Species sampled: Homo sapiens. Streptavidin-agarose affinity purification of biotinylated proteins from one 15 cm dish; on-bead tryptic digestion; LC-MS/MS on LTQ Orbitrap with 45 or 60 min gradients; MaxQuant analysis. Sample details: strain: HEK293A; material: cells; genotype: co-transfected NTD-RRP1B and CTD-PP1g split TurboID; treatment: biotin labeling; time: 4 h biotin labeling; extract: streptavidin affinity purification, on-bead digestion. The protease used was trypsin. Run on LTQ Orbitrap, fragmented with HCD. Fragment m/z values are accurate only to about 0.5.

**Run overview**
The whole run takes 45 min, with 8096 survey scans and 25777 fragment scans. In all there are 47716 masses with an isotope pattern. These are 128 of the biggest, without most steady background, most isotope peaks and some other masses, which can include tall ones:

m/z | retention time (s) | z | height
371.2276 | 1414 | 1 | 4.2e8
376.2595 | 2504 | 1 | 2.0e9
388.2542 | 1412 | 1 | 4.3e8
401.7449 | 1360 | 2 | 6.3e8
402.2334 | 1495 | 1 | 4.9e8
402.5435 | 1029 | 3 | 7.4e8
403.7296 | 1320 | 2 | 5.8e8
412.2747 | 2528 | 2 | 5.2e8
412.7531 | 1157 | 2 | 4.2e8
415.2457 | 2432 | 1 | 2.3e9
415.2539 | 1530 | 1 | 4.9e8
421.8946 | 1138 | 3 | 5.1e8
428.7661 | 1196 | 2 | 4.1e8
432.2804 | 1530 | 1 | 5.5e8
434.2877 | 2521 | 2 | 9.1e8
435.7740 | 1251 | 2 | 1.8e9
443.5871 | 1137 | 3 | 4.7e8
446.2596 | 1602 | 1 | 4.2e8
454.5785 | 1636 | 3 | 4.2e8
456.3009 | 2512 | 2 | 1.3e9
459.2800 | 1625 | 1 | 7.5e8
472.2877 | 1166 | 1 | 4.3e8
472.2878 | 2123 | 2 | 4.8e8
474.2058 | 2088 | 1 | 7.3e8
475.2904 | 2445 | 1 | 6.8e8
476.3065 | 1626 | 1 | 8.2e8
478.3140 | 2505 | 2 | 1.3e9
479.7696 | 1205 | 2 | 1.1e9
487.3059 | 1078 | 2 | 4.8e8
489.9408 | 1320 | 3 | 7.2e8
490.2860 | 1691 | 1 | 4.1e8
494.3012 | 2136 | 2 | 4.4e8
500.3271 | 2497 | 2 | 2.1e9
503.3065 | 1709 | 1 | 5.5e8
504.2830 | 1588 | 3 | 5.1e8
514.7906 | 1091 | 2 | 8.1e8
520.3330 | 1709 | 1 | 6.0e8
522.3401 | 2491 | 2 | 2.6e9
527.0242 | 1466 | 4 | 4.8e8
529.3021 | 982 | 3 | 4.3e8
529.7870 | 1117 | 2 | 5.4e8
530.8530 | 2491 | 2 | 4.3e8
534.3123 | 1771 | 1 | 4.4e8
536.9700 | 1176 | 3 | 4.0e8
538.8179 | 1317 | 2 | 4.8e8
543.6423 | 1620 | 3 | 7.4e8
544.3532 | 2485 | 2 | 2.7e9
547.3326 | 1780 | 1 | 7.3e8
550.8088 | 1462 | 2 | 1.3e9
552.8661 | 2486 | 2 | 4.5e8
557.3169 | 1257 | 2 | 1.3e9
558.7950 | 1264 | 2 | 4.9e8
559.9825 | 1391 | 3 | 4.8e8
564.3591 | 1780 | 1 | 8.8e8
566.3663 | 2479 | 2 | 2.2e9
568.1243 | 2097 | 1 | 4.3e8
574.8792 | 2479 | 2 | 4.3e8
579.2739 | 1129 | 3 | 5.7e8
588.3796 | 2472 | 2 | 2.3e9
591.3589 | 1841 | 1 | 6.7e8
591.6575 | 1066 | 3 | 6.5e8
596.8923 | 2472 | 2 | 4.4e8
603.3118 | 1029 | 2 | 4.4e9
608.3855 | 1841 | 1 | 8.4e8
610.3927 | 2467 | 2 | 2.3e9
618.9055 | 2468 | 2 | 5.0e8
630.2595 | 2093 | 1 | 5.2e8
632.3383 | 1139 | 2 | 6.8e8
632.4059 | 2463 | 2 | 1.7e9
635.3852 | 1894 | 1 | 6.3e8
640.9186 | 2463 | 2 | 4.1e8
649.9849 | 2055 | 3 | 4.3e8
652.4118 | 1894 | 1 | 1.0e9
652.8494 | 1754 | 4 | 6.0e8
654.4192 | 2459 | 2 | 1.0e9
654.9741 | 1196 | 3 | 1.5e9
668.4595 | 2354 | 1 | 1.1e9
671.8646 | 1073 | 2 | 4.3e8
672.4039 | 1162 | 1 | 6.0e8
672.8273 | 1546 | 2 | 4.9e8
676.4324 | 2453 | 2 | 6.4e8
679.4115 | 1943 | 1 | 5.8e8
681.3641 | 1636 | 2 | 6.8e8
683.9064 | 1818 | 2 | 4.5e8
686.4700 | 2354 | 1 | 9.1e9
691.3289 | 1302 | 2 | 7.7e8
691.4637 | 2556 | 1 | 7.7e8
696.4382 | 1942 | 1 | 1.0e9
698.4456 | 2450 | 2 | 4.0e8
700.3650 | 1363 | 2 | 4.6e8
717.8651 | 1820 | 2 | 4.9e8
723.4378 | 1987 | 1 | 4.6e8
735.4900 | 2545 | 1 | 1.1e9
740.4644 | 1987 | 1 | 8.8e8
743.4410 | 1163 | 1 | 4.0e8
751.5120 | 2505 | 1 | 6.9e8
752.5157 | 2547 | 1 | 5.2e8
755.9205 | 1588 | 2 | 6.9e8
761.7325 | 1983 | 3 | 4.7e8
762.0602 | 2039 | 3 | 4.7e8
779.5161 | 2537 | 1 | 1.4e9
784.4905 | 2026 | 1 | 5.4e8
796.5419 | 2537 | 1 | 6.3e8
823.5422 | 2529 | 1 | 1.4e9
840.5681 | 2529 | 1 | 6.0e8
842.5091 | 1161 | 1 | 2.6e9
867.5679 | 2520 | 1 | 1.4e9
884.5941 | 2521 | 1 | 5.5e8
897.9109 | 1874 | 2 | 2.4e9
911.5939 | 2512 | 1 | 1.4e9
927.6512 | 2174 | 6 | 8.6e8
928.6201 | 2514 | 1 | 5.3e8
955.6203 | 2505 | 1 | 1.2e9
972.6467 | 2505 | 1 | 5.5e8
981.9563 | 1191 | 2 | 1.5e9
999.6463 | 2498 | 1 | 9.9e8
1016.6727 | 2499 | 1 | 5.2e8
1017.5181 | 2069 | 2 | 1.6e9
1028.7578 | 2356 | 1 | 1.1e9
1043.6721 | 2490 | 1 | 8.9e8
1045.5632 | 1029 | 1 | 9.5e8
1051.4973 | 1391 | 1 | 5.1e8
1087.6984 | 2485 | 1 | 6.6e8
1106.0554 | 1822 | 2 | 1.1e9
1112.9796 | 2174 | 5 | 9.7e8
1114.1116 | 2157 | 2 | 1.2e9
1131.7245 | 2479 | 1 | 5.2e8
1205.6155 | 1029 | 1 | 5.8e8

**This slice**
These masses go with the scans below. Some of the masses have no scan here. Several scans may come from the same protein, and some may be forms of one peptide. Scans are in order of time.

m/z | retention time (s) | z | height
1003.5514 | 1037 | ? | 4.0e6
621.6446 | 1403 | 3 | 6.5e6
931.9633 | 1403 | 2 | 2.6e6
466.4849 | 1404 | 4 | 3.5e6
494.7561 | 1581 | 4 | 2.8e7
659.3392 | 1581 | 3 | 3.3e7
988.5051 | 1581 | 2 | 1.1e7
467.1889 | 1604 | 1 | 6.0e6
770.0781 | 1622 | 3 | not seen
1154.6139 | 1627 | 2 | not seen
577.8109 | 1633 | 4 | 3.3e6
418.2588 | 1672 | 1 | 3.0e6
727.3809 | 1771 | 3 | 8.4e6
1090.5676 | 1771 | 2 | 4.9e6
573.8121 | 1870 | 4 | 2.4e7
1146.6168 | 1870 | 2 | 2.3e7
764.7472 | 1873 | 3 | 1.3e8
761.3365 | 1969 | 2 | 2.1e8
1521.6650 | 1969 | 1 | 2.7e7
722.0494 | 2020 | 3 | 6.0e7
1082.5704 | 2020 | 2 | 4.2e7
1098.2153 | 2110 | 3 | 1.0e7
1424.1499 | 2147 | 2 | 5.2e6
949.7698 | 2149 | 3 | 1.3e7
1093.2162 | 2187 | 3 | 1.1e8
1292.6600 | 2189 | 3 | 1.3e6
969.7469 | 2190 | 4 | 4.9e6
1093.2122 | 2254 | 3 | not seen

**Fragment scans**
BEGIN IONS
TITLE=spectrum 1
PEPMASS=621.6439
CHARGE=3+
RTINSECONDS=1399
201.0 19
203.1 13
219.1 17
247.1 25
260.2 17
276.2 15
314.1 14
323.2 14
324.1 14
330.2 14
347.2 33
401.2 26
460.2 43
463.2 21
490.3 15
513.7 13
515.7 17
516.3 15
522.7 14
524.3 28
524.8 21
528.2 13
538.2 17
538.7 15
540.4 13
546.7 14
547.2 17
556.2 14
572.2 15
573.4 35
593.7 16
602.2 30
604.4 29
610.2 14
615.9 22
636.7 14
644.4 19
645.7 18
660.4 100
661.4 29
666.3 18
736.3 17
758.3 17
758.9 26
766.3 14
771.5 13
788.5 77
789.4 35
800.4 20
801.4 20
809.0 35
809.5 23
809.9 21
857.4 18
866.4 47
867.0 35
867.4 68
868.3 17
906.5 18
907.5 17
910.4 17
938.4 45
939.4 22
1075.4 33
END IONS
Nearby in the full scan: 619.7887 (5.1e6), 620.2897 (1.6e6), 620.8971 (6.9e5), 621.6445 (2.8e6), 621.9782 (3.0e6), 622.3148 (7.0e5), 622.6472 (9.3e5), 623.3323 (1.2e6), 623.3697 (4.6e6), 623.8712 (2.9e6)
Interpreted peaks: 276.2 (y2 +TR); 347.2 (y3 +A); 460.2 (y4 +L); 573.4 (y5 +L); 660.4 (y6 +S); 788.5 (y7 +Q); 463.2 (y8^2 +H); 556.2 (y10^2 +DA); 758.3 (y13^2 +TFR); 809.0 (y14^2 +T); 866.4 (y15^2 +D); 247.1 (b2 +MD); 867.4 (b7); 938.4 (b8 +A); 1075.4 (b9 +H); 538.2 (b9^2); 602.2 (b10^2 +Q); 771.5 (y7-NH3); 636.7 (b11-H2O^2); 219.1 (a2); 330.2 (y3-NH3 or b3-H2O); 615.9 (prec-H2O^3); 661.4 (y6 isotope); 789.4 (y7 isotope); 868.3 (b7 isotope); 939.4 (b8 isotope)
Matches:
- MDTTFRDAHQSLLATR | almost certain
Source protein: Pyruvate carboxylase, mitochondrial (PC, P11498)

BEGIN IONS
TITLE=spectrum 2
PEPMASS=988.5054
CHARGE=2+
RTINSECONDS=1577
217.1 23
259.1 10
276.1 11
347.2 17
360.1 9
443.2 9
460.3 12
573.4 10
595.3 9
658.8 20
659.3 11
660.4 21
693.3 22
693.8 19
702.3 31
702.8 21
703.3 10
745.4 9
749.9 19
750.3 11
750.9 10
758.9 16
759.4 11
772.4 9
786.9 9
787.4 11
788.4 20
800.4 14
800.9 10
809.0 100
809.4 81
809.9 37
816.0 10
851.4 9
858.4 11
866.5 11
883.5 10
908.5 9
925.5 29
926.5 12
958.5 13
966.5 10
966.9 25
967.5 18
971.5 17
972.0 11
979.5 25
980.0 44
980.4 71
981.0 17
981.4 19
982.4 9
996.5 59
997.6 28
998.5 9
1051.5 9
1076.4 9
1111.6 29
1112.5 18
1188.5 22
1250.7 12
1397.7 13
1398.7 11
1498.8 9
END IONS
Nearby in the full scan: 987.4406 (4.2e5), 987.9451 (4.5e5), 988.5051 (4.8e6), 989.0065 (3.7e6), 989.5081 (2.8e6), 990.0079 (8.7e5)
Against scan 1, this peptide measures about 113.09 Da heavier. Shared peaks include scan 1's y2, y3, y4, y5, y6, y7, y14^2 and y15^2. Shifted by that mass, divided by the ion's charge: that scan's b2 to 360.1 (b3 here), b7 to 980.4 (b8 here), b8 to 1051.5 (b9 here), b9 to 1188.5 (b10 here), b10^2 to 658.8 (b11^2 here).
Interpreted peaks: 276.1 (y2 +TR); 347.2 (y3 +A); 460.3 (y4 +L); 573.4 (y5 +L); 660.4 (y6 +S); 788.4 (y7 +Q); 925.5 (y8 +H); 996.5 (y9 +A); 1111.6 (y10 +D); 809.0 (y14^2); 866.5 (y15^2 +D); 360.1 (b3 +LMD); 980.4 (b8); 1051.5 (b9 +A); 1188.5 (b10 +H); 658.8 (b11^2 +Q); 702.3 (b12^2 +S); 259.1 (y2-NH3); 908.5 (y8-NH3); 1250.7 (y11-NH3); 1397.7 (y12-NH3); 217.1 (a2); 443.2 (b4-H2O or y4-NH3); 926.5 (y8 isotope); 997.6 (y9 isotope); 1112.5 (y10 isotope); 1398.7 (y12-NH3 isotope)
Matches:
- LMDTTFRDAHQSLLATR | almost certain
Source protein: Pyruvate carboxylase, mitochondrial (PC, P11498)

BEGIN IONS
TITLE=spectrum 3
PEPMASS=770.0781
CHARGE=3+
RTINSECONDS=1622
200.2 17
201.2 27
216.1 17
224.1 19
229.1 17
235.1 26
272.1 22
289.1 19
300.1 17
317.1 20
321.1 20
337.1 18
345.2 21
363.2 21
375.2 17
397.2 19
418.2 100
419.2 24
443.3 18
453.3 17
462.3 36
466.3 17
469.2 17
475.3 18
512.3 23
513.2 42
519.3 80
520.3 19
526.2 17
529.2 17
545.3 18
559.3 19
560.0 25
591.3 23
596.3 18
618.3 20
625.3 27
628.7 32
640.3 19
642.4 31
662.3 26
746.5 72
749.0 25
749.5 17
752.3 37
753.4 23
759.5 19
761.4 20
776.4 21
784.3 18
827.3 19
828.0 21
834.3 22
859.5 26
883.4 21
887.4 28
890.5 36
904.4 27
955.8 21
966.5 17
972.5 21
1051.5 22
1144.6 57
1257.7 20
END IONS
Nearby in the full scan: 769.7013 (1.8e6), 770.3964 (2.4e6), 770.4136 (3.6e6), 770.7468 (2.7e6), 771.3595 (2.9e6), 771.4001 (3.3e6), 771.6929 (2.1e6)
Interpreted peaks: 321.1 (y3 +SSK); 418.2 (y4 +P); 519.3 (y5 +T); 618.3 (y6 +V); 746.5 (y7 +K); 859.5 (y8 +I); 972.5 (y9 +L); 1144.6 (y11 +GD); 1257.7 (y12 +L); 469.2 (y13^3 +M(+15.99)); 200.2 (b2 +KA); 363.2 (b3 +Y); 462.3 (b4 +V); 591.3 (b5 +E); 662.3 (b6 +A); 776.4 (b7 +N); 904.4 (b8 +Q); 1051.5 (b9 +M(+15.99)); 526.2 (b9^2); 216.1 (y2-H2O); 345.2 (b3-H2O); 887.4 (b8-NH3); 419.2 (y4 isotope); 520.3 (y5 isotope)
Matches:
- KAYVEANQM(+15.99)LGDLIKVTPSSK | almost certain
Source protein: Pyruvate carboxylase, mitochondrial (PC, P11498)

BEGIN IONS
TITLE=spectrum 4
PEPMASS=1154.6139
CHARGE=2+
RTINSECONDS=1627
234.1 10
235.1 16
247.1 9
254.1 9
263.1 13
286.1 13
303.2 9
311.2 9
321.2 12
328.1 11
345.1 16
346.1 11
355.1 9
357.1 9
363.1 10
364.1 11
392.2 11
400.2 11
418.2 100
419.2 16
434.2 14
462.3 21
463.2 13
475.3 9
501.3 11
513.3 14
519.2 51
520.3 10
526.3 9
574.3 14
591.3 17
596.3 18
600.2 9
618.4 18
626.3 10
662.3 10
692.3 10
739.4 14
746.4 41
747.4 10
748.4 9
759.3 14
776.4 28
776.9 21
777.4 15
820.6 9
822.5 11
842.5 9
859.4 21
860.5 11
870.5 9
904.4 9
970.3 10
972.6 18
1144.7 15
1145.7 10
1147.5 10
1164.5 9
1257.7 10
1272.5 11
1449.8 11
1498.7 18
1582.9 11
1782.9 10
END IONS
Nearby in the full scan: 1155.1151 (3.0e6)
Same neutral mass as scan 3, in a different charge state and at about the same time. Recurring here: that scan's y3, y4, y5, y6, y7, y9, y11 and y12.
Interpreted peaks: 234.1 (y2 +SK); 321.2 (y3 +S); 418.2 (y4 +P); 519.2 (y5 +T); 618.4 (y6 +V); 746.4 (y7 +K); 972.6 (y9 +LI); 1144.7 (y11 +GD); 1257.7 (y12 +L); 363.1 (b3 +KAY); 462.3 (b4 +V); 591.3 (b5 +E); 662.3 (b6 +A); 776.4 (b7 +N); 904.4 (b8 +Q); 1164.5 (b10 +M(+15.99)L); 1449.8 (b13 +GDL); 303.2 (y3-H2O); 400.2 (y4-H2O); 501.3 (y5-H2O); 600.2 (y6-H2O); 842.5 (y8-NH3); 345.1 (b3-H2O); 574.3 (b5-NH3); 759.3 (b7-NH3); 1147.5 (b10-NH3); 434.2 (a4); 859.4 (y8 or y16^2); 419.2 (y4 isotope); 520.3 (y5 isotope); 747.4 (y7 isotope)
Matches:
- KAYVEANQM(+15.99)LGDLIKVTPSSK | almost certain
Source protein: Pyruvate carboxylase, mitochondrial (PC, P11498)

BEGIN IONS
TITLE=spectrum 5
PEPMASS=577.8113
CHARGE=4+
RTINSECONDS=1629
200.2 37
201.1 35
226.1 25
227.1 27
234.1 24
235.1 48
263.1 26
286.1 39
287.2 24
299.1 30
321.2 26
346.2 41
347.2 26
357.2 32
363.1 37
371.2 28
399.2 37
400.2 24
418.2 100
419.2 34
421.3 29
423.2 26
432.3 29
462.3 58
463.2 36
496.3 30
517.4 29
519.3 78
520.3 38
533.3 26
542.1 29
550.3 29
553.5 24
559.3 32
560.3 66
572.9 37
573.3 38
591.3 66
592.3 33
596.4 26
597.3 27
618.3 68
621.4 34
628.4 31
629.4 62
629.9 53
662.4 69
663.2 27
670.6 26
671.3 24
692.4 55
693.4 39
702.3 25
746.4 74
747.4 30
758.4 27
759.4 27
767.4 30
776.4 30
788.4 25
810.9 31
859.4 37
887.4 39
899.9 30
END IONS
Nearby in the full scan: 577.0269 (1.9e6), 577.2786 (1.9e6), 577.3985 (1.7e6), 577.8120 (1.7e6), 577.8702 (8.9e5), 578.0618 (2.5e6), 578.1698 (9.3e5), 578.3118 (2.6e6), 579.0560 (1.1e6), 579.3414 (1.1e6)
Same neutral mass as scan 4, in a different charge state and at about the same time. The peaks in common include scan 4's b6, b7, y2, y3, y4, y5, y6 and y7.
Interpreted peaks: 234.1 (y2 +SK); 321.2 (y3 +S); 418.2 (y4 +P); 519.3 (y5 +T); 618.3 (y6 +V); 746.4 (y7 +K); 572.9 (y11^2); 629.4 (y12^2 +L); 200.2 (b2 +KA); 462.3 (b4 +YV); 591.3 (b5 +E); 662.4 (b6 +A); 776.4 (b7 +N); 597.3 (b16^3); 859.4 (y16^2 or y8); 419.2 (y4 isotope); 592.3 (b5 isotope); 663.2 (b6 isotope); 747.4 (y7 isotope)
Matches:
- KAYVEANQM(+15.99)LGDLIKVTPSSK | almost certain
Source protein: Pyruvate carboxylase, mitochondrial (PC, P11498)

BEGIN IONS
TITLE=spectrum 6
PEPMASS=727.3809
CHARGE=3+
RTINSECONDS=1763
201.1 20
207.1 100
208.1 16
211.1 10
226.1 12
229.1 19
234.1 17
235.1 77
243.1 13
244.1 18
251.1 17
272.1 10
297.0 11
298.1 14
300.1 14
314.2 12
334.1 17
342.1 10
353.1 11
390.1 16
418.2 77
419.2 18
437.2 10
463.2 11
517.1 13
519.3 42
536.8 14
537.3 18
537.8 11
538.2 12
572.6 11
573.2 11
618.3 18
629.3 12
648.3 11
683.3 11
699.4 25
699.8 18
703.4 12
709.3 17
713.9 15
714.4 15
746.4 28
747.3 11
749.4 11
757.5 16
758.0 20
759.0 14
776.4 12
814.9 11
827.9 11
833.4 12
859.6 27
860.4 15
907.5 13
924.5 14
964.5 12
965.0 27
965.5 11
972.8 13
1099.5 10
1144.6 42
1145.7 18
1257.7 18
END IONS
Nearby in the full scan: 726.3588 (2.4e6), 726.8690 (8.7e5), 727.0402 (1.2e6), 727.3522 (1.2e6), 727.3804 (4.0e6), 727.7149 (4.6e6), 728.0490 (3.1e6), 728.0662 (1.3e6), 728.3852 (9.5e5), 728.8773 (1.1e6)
Compared with scan 3, the neutral mass is about 128.09 Da lighter. Shared peaks include scan 3's y4, y5, y6, y7, y8, y11 and y12. Shifted by that mass: that scan's b3 to 235.1 (b2 here), b4 to 334.1 (b3 here), b5 to 463.2 (b4 here), b7 to 648.3 (b6 here), b8 to 776.4 (b7 here).
Interpreted peaks: 234.1 (y2 +SK); 418.2 (y4 +PS); 519.3 (y5 +T); 618.3 (y6 +V); 746.4 (y7 +K); 859.6 (y8 +I); 1144.6 (y11 +GDL); 1257.7 (y12 +L); 629.3 (y12^2); 703.4 (y13^2 +M(+15.99)); 235.1 (b2 +AY); 334.1 (b3 +V); 463.2 (b4 +E); 648.3 (b6 +AN); 776.4 (b7 +Q); 207.1 (a2); 419.2 (y4 isotope); 747.3 (y7 isotope); 860.4 (y8 isotope); 1145.7 (y11 isotope)
Matches:
- AYVEANQM(+15.99)LGDLIKVTPSSK | almost certain
Source protein: Pyruvate carboxylase, mitochondrial (PC, P11498)

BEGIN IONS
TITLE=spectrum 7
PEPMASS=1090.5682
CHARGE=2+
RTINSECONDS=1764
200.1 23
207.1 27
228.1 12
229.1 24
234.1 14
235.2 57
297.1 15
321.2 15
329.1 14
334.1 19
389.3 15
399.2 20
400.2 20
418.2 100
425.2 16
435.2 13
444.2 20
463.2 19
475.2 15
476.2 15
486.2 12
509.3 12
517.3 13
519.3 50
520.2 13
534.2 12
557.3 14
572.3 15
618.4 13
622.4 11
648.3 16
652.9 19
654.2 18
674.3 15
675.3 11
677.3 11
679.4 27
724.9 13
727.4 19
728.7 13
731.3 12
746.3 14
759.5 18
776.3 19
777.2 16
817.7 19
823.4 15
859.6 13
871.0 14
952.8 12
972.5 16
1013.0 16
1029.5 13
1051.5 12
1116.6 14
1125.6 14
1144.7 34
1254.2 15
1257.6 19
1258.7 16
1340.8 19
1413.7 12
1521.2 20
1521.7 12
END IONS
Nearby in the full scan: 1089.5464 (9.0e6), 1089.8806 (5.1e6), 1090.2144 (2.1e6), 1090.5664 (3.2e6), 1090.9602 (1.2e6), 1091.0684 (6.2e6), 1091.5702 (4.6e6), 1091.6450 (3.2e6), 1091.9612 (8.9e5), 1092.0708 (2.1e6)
Same neutral mass as scan 6, in a different charge state and at about the same time. The peaks in common include scan 6's b7, y2, y4, y5, y6, y7, y11 and y12.
Interpreted peaks: 234.1 (y2 +SK); 321.2 (y3 +S); 418.2 (y4 +P); 519.3 (y5 +T); 618.4 (y6 +V); 746.3 (y7 +K); 972.5 (y9 +LI); 1144.7 (y11 +GD); 1257.6 (y12 +L); 235.2 (b2 +AY); 334.1 (b3 +V); 463.2 (b4 +E); 534.2 (b5 +A); 648.3 (b6 +N); 776.3 (b7 +Q); 207.1 (a2); 435.2 (a4); 859.6 (y8 or y16^2); 520.2 (y5 isotope); 1258.7 (y12 isotope)
Matches:
- AYVEANQM(+15.99)LGDLIKVTPSSK | almost certain
Source protein: Pyruvate carboxylase, mitochondrial (PC, P11498)

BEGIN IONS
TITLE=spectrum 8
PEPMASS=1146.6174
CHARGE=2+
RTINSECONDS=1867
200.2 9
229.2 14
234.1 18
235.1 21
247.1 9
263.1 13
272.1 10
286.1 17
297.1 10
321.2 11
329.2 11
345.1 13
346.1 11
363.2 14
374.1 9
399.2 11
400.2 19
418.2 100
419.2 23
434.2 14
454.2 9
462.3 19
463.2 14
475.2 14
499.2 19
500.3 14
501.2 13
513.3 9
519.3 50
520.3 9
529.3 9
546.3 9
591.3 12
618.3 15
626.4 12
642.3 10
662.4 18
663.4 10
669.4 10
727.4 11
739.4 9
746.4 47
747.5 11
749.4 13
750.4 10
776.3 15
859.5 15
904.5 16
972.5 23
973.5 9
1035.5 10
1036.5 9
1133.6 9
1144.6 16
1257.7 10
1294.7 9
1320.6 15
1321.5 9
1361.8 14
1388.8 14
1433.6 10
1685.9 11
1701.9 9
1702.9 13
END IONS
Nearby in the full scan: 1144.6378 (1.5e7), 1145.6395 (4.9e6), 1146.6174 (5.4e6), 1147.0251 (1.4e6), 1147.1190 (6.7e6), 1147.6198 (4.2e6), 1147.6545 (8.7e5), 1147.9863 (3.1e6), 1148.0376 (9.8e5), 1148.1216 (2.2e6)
Compared with scan 3, the neutral mass is about 15.99 Da lighter. The peaks in common include that scan's y4, y5, y6, y7, y8, y9, y11 and y12. Shifted by that mass: scan 3's b9 to 1035.5.
Interpreted peaks: 234.1 (y2 +SK); 321.2 (y3 +S); 418.2 (y4 +P); 519.3 (y5 +T); 618.3 (y6 +V); 746.4 (y7 +K); 859.5 (y8 +I); 972.5 (y9 +L); 1144.6 (y11 +GD); 1257.7 (y12 +L); 1388.8 (y13 +M); 1701.9 (y16 +ANQ); 200.2 (b2 +KA); 363.2 (b3 +Y); 462.3 (b4 +V); 591.3 (b5 +E); 662.4 (b6 +A); 776.3 (b7 +N); 904.5 (b8 +Q); 1035.5 (b9 +M); 1320.6 (b12 +LGD); 1433.6 (b13 +L); 400.2 (y4-H2O); 345.1 (b3-H2O); 434.2 (a4); 419.2 (y4 isotope); 520.3 (y5 isotope); 663.4 (b6 isotope); 747.5 (y7 isotope); 973.5 (y9 isotope); 1321.5 (b12 isotope)
Matches:
- KAYVEANQMLGDLIKVTPSSK | almost certain
Source protein: Pyruvate carboxylase, mitochondrial (PC, P11498)

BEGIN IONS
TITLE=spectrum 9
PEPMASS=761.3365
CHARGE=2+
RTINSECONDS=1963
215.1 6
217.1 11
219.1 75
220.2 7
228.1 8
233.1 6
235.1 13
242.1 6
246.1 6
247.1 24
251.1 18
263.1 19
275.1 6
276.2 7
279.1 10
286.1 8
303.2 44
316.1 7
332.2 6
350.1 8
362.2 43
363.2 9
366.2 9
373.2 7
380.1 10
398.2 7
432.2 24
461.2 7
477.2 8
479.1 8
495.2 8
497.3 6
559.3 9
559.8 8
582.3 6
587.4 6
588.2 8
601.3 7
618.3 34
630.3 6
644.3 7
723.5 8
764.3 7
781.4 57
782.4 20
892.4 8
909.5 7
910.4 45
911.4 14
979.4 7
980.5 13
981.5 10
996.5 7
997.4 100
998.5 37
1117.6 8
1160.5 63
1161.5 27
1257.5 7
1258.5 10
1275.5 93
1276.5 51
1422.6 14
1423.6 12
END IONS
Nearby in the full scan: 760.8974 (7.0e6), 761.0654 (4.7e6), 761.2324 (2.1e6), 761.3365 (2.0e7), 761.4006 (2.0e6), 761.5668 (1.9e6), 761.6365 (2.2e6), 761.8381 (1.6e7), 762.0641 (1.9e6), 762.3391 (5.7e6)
Interpreted peaks: 246.1 (y2 +AR); 303.2 (y3 +G); 432.2 (y4 +E); 618.3 (y5 +W); 781.4 (y6 +Y); 910.4 (y7 +E); 997.4 (y8 +S); 1160.5 (y9 +Y); 1275.5 (y10 +D); 1422.6 (y11 +F); 247.1 (b2 +VF); 362.2 (b3 +D); 228.1 (y2-H2O); 286.1 (y3-NH3); 601.3 (y5-NH3); 764.3 (y6-NH3); 892.4 (y7-H2O); 979.4 (y8-H2O); 980.5 (y8-NH3); 1257.5 (y10-H2O); 219.1 (a2); 497.3 (a4); 1258.5 (b10-H2O or y10-NH3); 363.2 (b3 isotope); 782.4 (y6 isotope); 911.4 (y7 isotope); 981.5 (y8-NH3 isotope); 998.5 (y8 isotope); 1161.5 (y9 isotope); 1423.6 (y11 isotope)
Matches:
- VFDYSEYWEGAR | almost certain
Source protein: Pyruvate carboxylase, mitochondrial (PC, P11498)

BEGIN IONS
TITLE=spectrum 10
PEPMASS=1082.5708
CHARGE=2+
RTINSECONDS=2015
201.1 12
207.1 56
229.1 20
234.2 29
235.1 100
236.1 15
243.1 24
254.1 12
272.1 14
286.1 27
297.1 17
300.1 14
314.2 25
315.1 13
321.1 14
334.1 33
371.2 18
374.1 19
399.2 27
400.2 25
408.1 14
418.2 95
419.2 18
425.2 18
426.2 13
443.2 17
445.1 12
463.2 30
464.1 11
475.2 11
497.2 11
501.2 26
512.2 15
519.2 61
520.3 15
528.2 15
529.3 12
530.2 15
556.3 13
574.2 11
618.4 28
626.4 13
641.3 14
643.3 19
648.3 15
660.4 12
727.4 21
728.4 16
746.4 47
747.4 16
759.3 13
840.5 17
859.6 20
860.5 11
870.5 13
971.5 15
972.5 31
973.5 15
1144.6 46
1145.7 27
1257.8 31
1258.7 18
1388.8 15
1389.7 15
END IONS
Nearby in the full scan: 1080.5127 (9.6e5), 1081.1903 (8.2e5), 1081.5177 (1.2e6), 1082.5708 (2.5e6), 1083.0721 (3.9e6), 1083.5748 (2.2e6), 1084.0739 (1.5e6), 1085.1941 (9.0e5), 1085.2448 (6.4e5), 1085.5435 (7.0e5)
Against scan 6, the neutral mass is about 15.99 Da lighter. Shared peaks include scan 6's y2, y4, y5, y6, y7, y8, y11 and y12.
Interpreted peaks: 234.2 (y2 +SK); 321.1 (y3 +S); 418.2 (y4 +P); 519.2 (y5 +T); 618.4 (y6 +V); 746.4 (y7 +K); 859.6 (y8 +I); 972.5 (y9 +L); 1144.6 (y11 +GD); 1257.8 (y12 +L); 1388.8 (y13 +M); 235.1 (b2 +AY); 334.1 (b3 +V); 463.2 (b4 +E); 648.3 (b6 +AN); 501.2 (y5-H2O); 445.1 (b4-H2O); 759.3 (b7-NH3); 207.1 (a2); 419.2 (y4 isotope); 464.1 (b4 isotope); 520.3 (y5 isotope); 747.4 (y7 isotope); 860.5 (y8 isotope); 973.5 (y9 isotope); 1145.7 (y11 isotope); 1258.7 (y12 isotope); 1389.7 (y13 isotope)
Matches:
- AYVEANQMLGDLIKVTPSSK | almost certain
Source protein: Pyruvate carboxylase, mitochondrial (PC, P11498)

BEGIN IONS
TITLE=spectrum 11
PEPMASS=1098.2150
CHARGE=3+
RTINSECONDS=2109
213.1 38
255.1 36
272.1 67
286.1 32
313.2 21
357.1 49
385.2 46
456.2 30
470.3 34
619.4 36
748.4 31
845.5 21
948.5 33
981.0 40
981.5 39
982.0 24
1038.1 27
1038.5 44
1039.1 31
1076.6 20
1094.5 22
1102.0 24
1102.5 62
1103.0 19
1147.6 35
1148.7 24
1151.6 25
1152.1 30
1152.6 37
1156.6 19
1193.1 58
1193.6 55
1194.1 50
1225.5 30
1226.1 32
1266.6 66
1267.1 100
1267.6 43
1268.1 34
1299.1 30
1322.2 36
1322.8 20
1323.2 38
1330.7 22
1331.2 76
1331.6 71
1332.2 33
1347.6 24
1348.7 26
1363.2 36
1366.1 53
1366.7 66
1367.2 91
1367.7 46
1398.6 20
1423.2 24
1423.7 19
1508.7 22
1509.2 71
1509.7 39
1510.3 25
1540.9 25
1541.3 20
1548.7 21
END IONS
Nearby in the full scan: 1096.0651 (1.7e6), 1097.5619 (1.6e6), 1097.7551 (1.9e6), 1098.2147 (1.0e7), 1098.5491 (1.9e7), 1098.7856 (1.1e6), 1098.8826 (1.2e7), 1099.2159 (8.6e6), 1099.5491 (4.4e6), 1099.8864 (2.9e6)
Interpreted peaks: 272.1 (y2 +PR); 619.4 (y5 +LSF); 748.4 (y6 +E); 948.5 (y8 +AE); 1076.6 (y9 +Q); 1147.6 (y10 +A); 1347.6 (y12 +AE); 981.0 (y18^2); 1038.5 (y19^2 +N); 1102.5 (y20^2 +Q); 1151.6 (y21^2 +V); 1225.5 (y22^2 +M(+15.99)); 1299.1 (y23^2 +F); 1398.6 (y25^2 +AQ); 1540.9 (y28^2 +GDL); 213.1 (b2 +IV); 385.2 (b4 +GD); 1330.7 (y12-NH3); 1148.7 (y10 isotope); 1348.7 (y12 isotope)
Matches:
- IVGDLAQFM(+15.99)VQNGLSRAEAEAQAEELSFPR | almost certain
Source protein: Pyruvate carboxylase, mitochondrial (PC, P11498)

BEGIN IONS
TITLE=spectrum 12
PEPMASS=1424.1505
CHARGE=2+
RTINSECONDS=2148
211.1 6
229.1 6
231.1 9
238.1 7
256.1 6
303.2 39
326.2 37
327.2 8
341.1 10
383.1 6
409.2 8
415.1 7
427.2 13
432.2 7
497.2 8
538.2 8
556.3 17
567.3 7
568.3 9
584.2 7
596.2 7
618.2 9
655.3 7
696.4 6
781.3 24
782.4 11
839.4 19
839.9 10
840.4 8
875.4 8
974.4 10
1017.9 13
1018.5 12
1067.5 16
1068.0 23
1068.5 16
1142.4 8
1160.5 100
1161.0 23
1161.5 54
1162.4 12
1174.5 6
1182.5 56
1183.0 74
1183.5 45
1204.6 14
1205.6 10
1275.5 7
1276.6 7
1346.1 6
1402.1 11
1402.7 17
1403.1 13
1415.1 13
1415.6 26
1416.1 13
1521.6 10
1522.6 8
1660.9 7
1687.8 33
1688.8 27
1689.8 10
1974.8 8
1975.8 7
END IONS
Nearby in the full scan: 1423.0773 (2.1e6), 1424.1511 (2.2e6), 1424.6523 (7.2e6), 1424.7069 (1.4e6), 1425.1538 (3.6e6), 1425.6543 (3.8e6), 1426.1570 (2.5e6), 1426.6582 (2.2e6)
Relative to scan 9, this peptide measures about 1325.63 Da heavier. The peaks in common include scan 9's y3, y4, y5, y6, y9 and y10. Moved by the same mass: scan 9's b3 to 1687.8 (b15 here).
Interpreted peaks: 303.2 (y3 +GAR); 432.2 (y4 +E); 618.2 (y5 +W); 781.3 (y6 +Y); 1160.5 (y9 +YSE); 1275.5 (y10 +D); 1521.6 (y12 +VF); 839.4 (y13^2 +R); 1017.9 (y16^2 +PME); 1067.5 (y17^2 +V); 1183.0 (y19^2 +TE); 256.1 (b3 +GTP); 1687.8 (b15); 229.1 (y2-NH3); 415.1 (y4-NH3); 1660.9 (y13-NH3); 238.1 (b3-H2O); 567.3 (b6-H2O); 568.3 (b6-NH3); 696.4 (b7-H2O); 341.1 (a4); 1415.1 (prec-H2O^2); 782.4 (y6 isotope); 1276.6 (y10 isotope); 1522.6 (y12 isotope); 1688.8 (b15 isotope)
Matches:
- GTPLDTEVPMERVFDYSEYWEGAR | almost certain
Source protein: Pyruvate carboxylase, mitochondrial (PC, P11498)

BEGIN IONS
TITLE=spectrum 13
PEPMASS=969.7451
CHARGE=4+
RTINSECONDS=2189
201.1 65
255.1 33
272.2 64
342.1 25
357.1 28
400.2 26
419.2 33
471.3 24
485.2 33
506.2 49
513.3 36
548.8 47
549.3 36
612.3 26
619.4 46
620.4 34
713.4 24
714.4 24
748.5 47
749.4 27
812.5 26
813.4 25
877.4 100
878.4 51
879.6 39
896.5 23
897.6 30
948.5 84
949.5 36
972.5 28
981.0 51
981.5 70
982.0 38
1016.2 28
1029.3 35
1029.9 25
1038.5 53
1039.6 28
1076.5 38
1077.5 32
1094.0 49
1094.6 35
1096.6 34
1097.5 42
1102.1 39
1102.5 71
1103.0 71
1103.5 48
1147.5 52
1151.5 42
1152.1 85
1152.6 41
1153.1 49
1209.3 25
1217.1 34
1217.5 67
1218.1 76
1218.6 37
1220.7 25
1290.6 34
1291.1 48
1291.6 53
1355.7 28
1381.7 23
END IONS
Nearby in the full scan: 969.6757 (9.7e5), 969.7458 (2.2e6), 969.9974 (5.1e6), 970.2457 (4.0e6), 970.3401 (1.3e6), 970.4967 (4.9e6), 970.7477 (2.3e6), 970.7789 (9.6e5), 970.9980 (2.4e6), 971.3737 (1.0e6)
Relative to scan 11, the neutral mass is about 583.33 Da heavier. Recurring here: scan 11's y5, y6, y8, y9, y10, y18^2, y20^2 and y21^2.
Interpreted peaks: 272.2 (y2 +PR); 419.2 (y3 +F); 506.2 (y4 +S); 619.4 (y5 +L); 748.5 (y6 +E); 877.4 (y7 +E); 948.5 (y8 +A); 1076.5 (y9 +Q); 1147.5 (y10 +A); 981.5 (y18^2); 1102.1 (y20^2 +QN); 1151.5 (y21^2 +V); 1217.5 (y22^2 +M); 1290.6 (y23^2 +F); 201.1 (b2 +VT); 713.4 (b7); 812.5 (b8 +V); 1097.5 (b11 +GDL); 549.3 (b11^2); 357.1 (b7^2 or a4); 749.4 (y6 isotope); 878.4 (y7 isotope); 949.5 (y8 isotope); 1077.5 (y9 isotope)
Matches:
- VTPSSKIVGDLAQFMVQNGLSRAEAEAQAEELSFPR | almost certain
Source protein: Pyruvate carboxylase, mitochondrial (PC, P11498)

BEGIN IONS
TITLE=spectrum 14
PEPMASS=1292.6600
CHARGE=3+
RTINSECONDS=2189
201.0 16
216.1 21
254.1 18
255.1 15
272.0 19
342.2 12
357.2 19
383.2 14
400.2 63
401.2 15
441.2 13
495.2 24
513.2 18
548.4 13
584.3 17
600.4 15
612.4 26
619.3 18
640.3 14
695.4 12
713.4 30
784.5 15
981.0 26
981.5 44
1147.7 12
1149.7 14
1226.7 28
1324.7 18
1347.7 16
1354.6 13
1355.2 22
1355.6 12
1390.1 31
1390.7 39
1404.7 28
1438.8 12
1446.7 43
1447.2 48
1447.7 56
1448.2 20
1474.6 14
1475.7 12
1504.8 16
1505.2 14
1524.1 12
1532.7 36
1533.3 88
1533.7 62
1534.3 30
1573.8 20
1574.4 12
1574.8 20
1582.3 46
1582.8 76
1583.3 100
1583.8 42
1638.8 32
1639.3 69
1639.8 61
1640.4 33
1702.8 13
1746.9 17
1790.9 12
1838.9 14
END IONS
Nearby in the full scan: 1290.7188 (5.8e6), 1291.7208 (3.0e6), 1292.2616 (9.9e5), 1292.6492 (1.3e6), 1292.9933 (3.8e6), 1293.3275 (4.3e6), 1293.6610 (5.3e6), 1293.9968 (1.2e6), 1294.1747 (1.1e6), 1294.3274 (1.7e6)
The same neutral mass as scan 13, in a different charge state and at about the same time. The peaks in common include scan 13's b2, b7, y2, y5, y10 and y18^2.
Interpreted peaks: 272.0 (y2 +PR); 619.3 (y5 +LSF); 1147.7 (y10); 1347.7 (y12 +AE); 1790.9 (y16); 981.0 (y18^2 +GL); 1354.6 (y24^2); 1390.7 (y25^2 +A); 1446.7 (y26^2 +L); 1532.7 (y28^2 +GD); 1582.3 (y29^2 +V); 1639.3 (y30^2 +I); 1702.8 (y31^2 +K); 1746.9 (y32^2 +S); 201.0 (b2 +VT); 600.4 (b6); 713.4 (b7 +I); 695.4 (b7-H2O); 784.5 (a8); 254.1 (y2-H2O or y4^2); 357.2 (b7^2 or a4)
Matches:
- VTPSSKIVGDLAQFMVQNGLSRAEAEAQAEELSFPR | highly likely
Source protein: Pyruvate carboxylase, mitochondrial (PC, P11498)

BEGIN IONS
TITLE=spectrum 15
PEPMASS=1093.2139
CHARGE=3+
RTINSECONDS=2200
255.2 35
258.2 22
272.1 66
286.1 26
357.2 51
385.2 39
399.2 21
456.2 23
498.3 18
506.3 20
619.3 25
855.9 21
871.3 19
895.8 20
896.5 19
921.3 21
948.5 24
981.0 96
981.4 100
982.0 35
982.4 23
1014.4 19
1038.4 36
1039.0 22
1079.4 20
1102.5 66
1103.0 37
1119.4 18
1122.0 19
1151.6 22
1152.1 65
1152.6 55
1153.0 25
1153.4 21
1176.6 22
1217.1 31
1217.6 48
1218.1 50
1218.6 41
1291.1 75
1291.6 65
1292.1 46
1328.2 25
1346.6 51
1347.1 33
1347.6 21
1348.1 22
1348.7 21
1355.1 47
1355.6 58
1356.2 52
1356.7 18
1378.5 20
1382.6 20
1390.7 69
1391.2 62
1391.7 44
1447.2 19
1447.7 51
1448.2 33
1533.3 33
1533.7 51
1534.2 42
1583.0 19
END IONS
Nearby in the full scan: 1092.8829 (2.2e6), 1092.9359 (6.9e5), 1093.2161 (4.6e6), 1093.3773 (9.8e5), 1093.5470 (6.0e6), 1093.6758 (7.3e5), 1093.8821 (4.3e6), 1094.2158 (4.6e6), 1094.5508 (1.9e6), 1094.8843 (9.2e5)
Compared with scan 11, this peptide measures about 15.00 Da lighter. Shared peaks include scan 11's b4, y2, y5, y8, y18^2, y19^2, y20^2 and y21^2. Moved by the same mass, divided by the ion's charge: scan 11's y22^2 to 1218.1, y23^2 to 1291.1, y25^2 to 1390.7, y28^2 to 1533.7.
Interpreted peaks: 272.1 (y2 +PR); 506.3 (y4 +SF); 619.3 (y5 +L); 948.5 (y8 +AEE); 895.8 (y16^2); 981.4 (y18^2 +GL); 1038.4 (y19^2 +N(+0.98)); 1102.5 (y20^2 +Q); 1152.1 (y21^2 +V); 1218.1 (y22^2 +M); 1291.1 (y23^2 +F); 1355.6 (y24^2 +Q); 1390.7 (y25^2 +A); 1447.2 (y26^2 +L); 1533.7 (y28^2 +GD); 1583.0 (y29^2 +V); 385.2 (b4); 498.3 (b5 +L)
Matches:
- IVGDLAQFMVQN(+0.98)GLSRAEAEAQAEELSFPR | highly likely
- IVGDLAQFMVQNGLSRAEAEAQ(+0.98)AEELSFPR | less likely
The peaks do not settle the modification site.
Source protein: Pyruvate carboxylase, mitochondrial (PC, P11498)

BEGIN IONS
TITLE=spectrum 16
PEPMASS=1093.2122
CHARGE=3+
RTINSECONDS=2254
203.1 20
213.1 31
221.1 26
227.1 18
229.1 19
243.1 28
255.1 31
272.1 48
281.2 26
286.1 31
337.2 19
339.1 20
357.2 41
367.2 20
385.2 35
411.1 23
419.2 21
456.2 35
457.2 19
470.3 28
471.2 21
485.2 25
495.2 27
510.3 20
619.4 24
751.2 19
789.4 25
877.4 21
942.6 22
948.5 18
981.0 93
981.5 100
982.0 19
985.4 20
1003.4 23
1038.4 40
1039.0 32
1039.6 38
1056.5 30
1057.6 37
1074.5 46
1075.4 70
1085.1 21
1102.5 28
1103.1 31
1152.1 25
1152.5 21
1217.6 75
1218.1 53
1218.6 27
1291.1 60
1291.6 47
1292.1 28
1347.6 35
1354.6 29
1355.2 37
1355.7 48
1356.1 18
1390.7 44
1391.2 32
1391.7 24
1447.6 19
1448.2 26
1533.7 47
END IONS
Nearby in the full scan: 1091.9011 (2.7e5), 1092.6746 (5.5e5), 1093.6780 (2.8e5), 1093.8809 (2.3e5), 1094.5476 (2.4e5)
The same precursor as scan 15. The peaks in common include that scan's y20^2, y21^2, y22^2, y23^2, y24^2, y25^2, y26^2 and y28^2.
Interpreted peaks: 272.1 (y2 +PR); 419.2 (y3 +F); 619.4 (y5 +LS); 877.4 (y7 +EE); 948.5 (y8 +A); 1347.6 (y12); 981.0 (y18^2); 1038.4 (y19^2 +N(+0.98)); 1102.5 (y20^2 +Q); 1152.1 (y21^2 +V); 1217.6 (y22^2 +M); 1291.1 (y23^2 +F); 1355.2 (y24^2 +Q); 1390.7 (y25^2 +A); 1447.6 (y26^2 +L); 1003.4 (y27^3 +D); 1533.7 (y28^2 +G); 213.1 (b2 +IV); 385.2 (b4 +GD); 1074.5 (b10); 255.1 (y2-NH3); 367.2 (b4-H2O); 1056.5 (b10-H2O); 357.2 (a4); 470.3 (a5)
Matches:
- IVGDLAQFMVQN(+0.98)GLSRAEAEAQAEELSFPR | highly likely
Source protein: Pyruvate carboxylase, mitochondrial (PC, P11498)

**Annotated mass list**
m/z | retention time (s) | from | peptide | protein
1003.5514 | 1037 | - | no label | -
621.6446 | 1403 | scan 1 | MDTTFRDAHQSLLATR | PC
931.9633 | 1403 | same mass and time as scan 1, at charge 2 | MDTTFRDAHQSLLATR | PC
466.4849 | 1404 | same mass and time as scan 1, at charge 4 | MDTTFRDAHQSLLATR | PC
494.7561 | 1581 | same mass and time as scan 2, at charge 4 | LMDTTFRDAHQSLLATR | PC
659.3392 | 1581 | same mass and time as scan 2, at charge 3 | LMDTTFRDAHQSLLATR | PC
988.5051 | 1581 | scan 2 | LMDTTFRDAHQSLLATR | PC
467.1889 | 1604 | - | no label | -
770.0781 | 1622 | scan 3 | KAYVEANQM(+15.99)LGDLIKVTPSSK | PC
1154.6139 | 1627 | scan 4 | KAYVEANQM(+15.99)LGDLIKVTPSSK | PC
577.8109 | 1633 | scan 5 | KAYVEANQM(+15.99)LGDLIKVTPSSK | PC
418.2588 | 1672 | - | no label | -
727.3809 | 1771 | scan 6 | AYVEANQM(+15.99)LGDLIKVTPSSK | PC
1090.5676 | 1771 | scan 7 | AYVEANQM(+15.99)LGDLIKVTPSSK | PC
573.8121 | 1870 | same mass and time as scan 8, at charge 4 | KAYVEANQMLGDLIKVTPSSK | PC
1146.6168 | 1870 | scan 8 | KAYVEANQMLGDLIKVTPSSK | PC
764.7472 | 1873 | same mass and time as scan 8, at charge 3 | KAYVEANQMLGDLIKVTPSSK | PC
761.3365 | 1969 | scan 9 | VFDYSEYWEGAR | PC
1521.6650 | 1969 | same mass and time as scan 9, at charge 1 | VFDYSEYWEGAR | PC
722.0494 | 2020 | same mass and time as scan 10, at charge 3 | AYVEANQMLGDLIKVTPSSK | PC
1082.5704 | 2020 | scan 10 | AYVEANQMLGDLIKVTPSSK | PC
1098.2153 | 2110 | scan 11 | IVGDLAQFM(+15.99)VQNGLSRAEAEAQAEELSFPR | PC
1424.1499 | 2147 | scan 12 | GTPLDTEVPMERVFDYSEYWEGAR | PC
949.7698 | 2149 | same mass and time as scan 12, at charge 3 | GTPLDTEVPMERVFDYSEYWEGAR | PC
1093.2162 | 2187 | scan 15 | IVGDLAQFMVQN(+0.98)GLSRAEAEAQAEELSFPR (site uncertain) | PC
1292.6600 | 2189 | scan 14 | VTPSSKIVGDLAQFMVQNGLSRAEAEAQAEELSFPR | PC
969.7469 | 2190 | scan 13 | VTPSSKIVGDLAQFMVQNGLSRAEAEAQAEELSFPR | PC
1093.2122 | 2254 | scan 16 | IVGDLAQFMVQN(+0.98)GLSRAEAEAQAEELSFPR | PC

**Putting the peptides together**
- Scans 1, 2, 3, 4, 5, 6, 7, 8, 9, 10, 11, 12, 13, 14, 15 and 16: 8 peptides of Pyruvate carboxylase, mitochondrial (PC, P11498). These scans cover residues 565-581, 819-842 and 892-942 of its 1178 residues.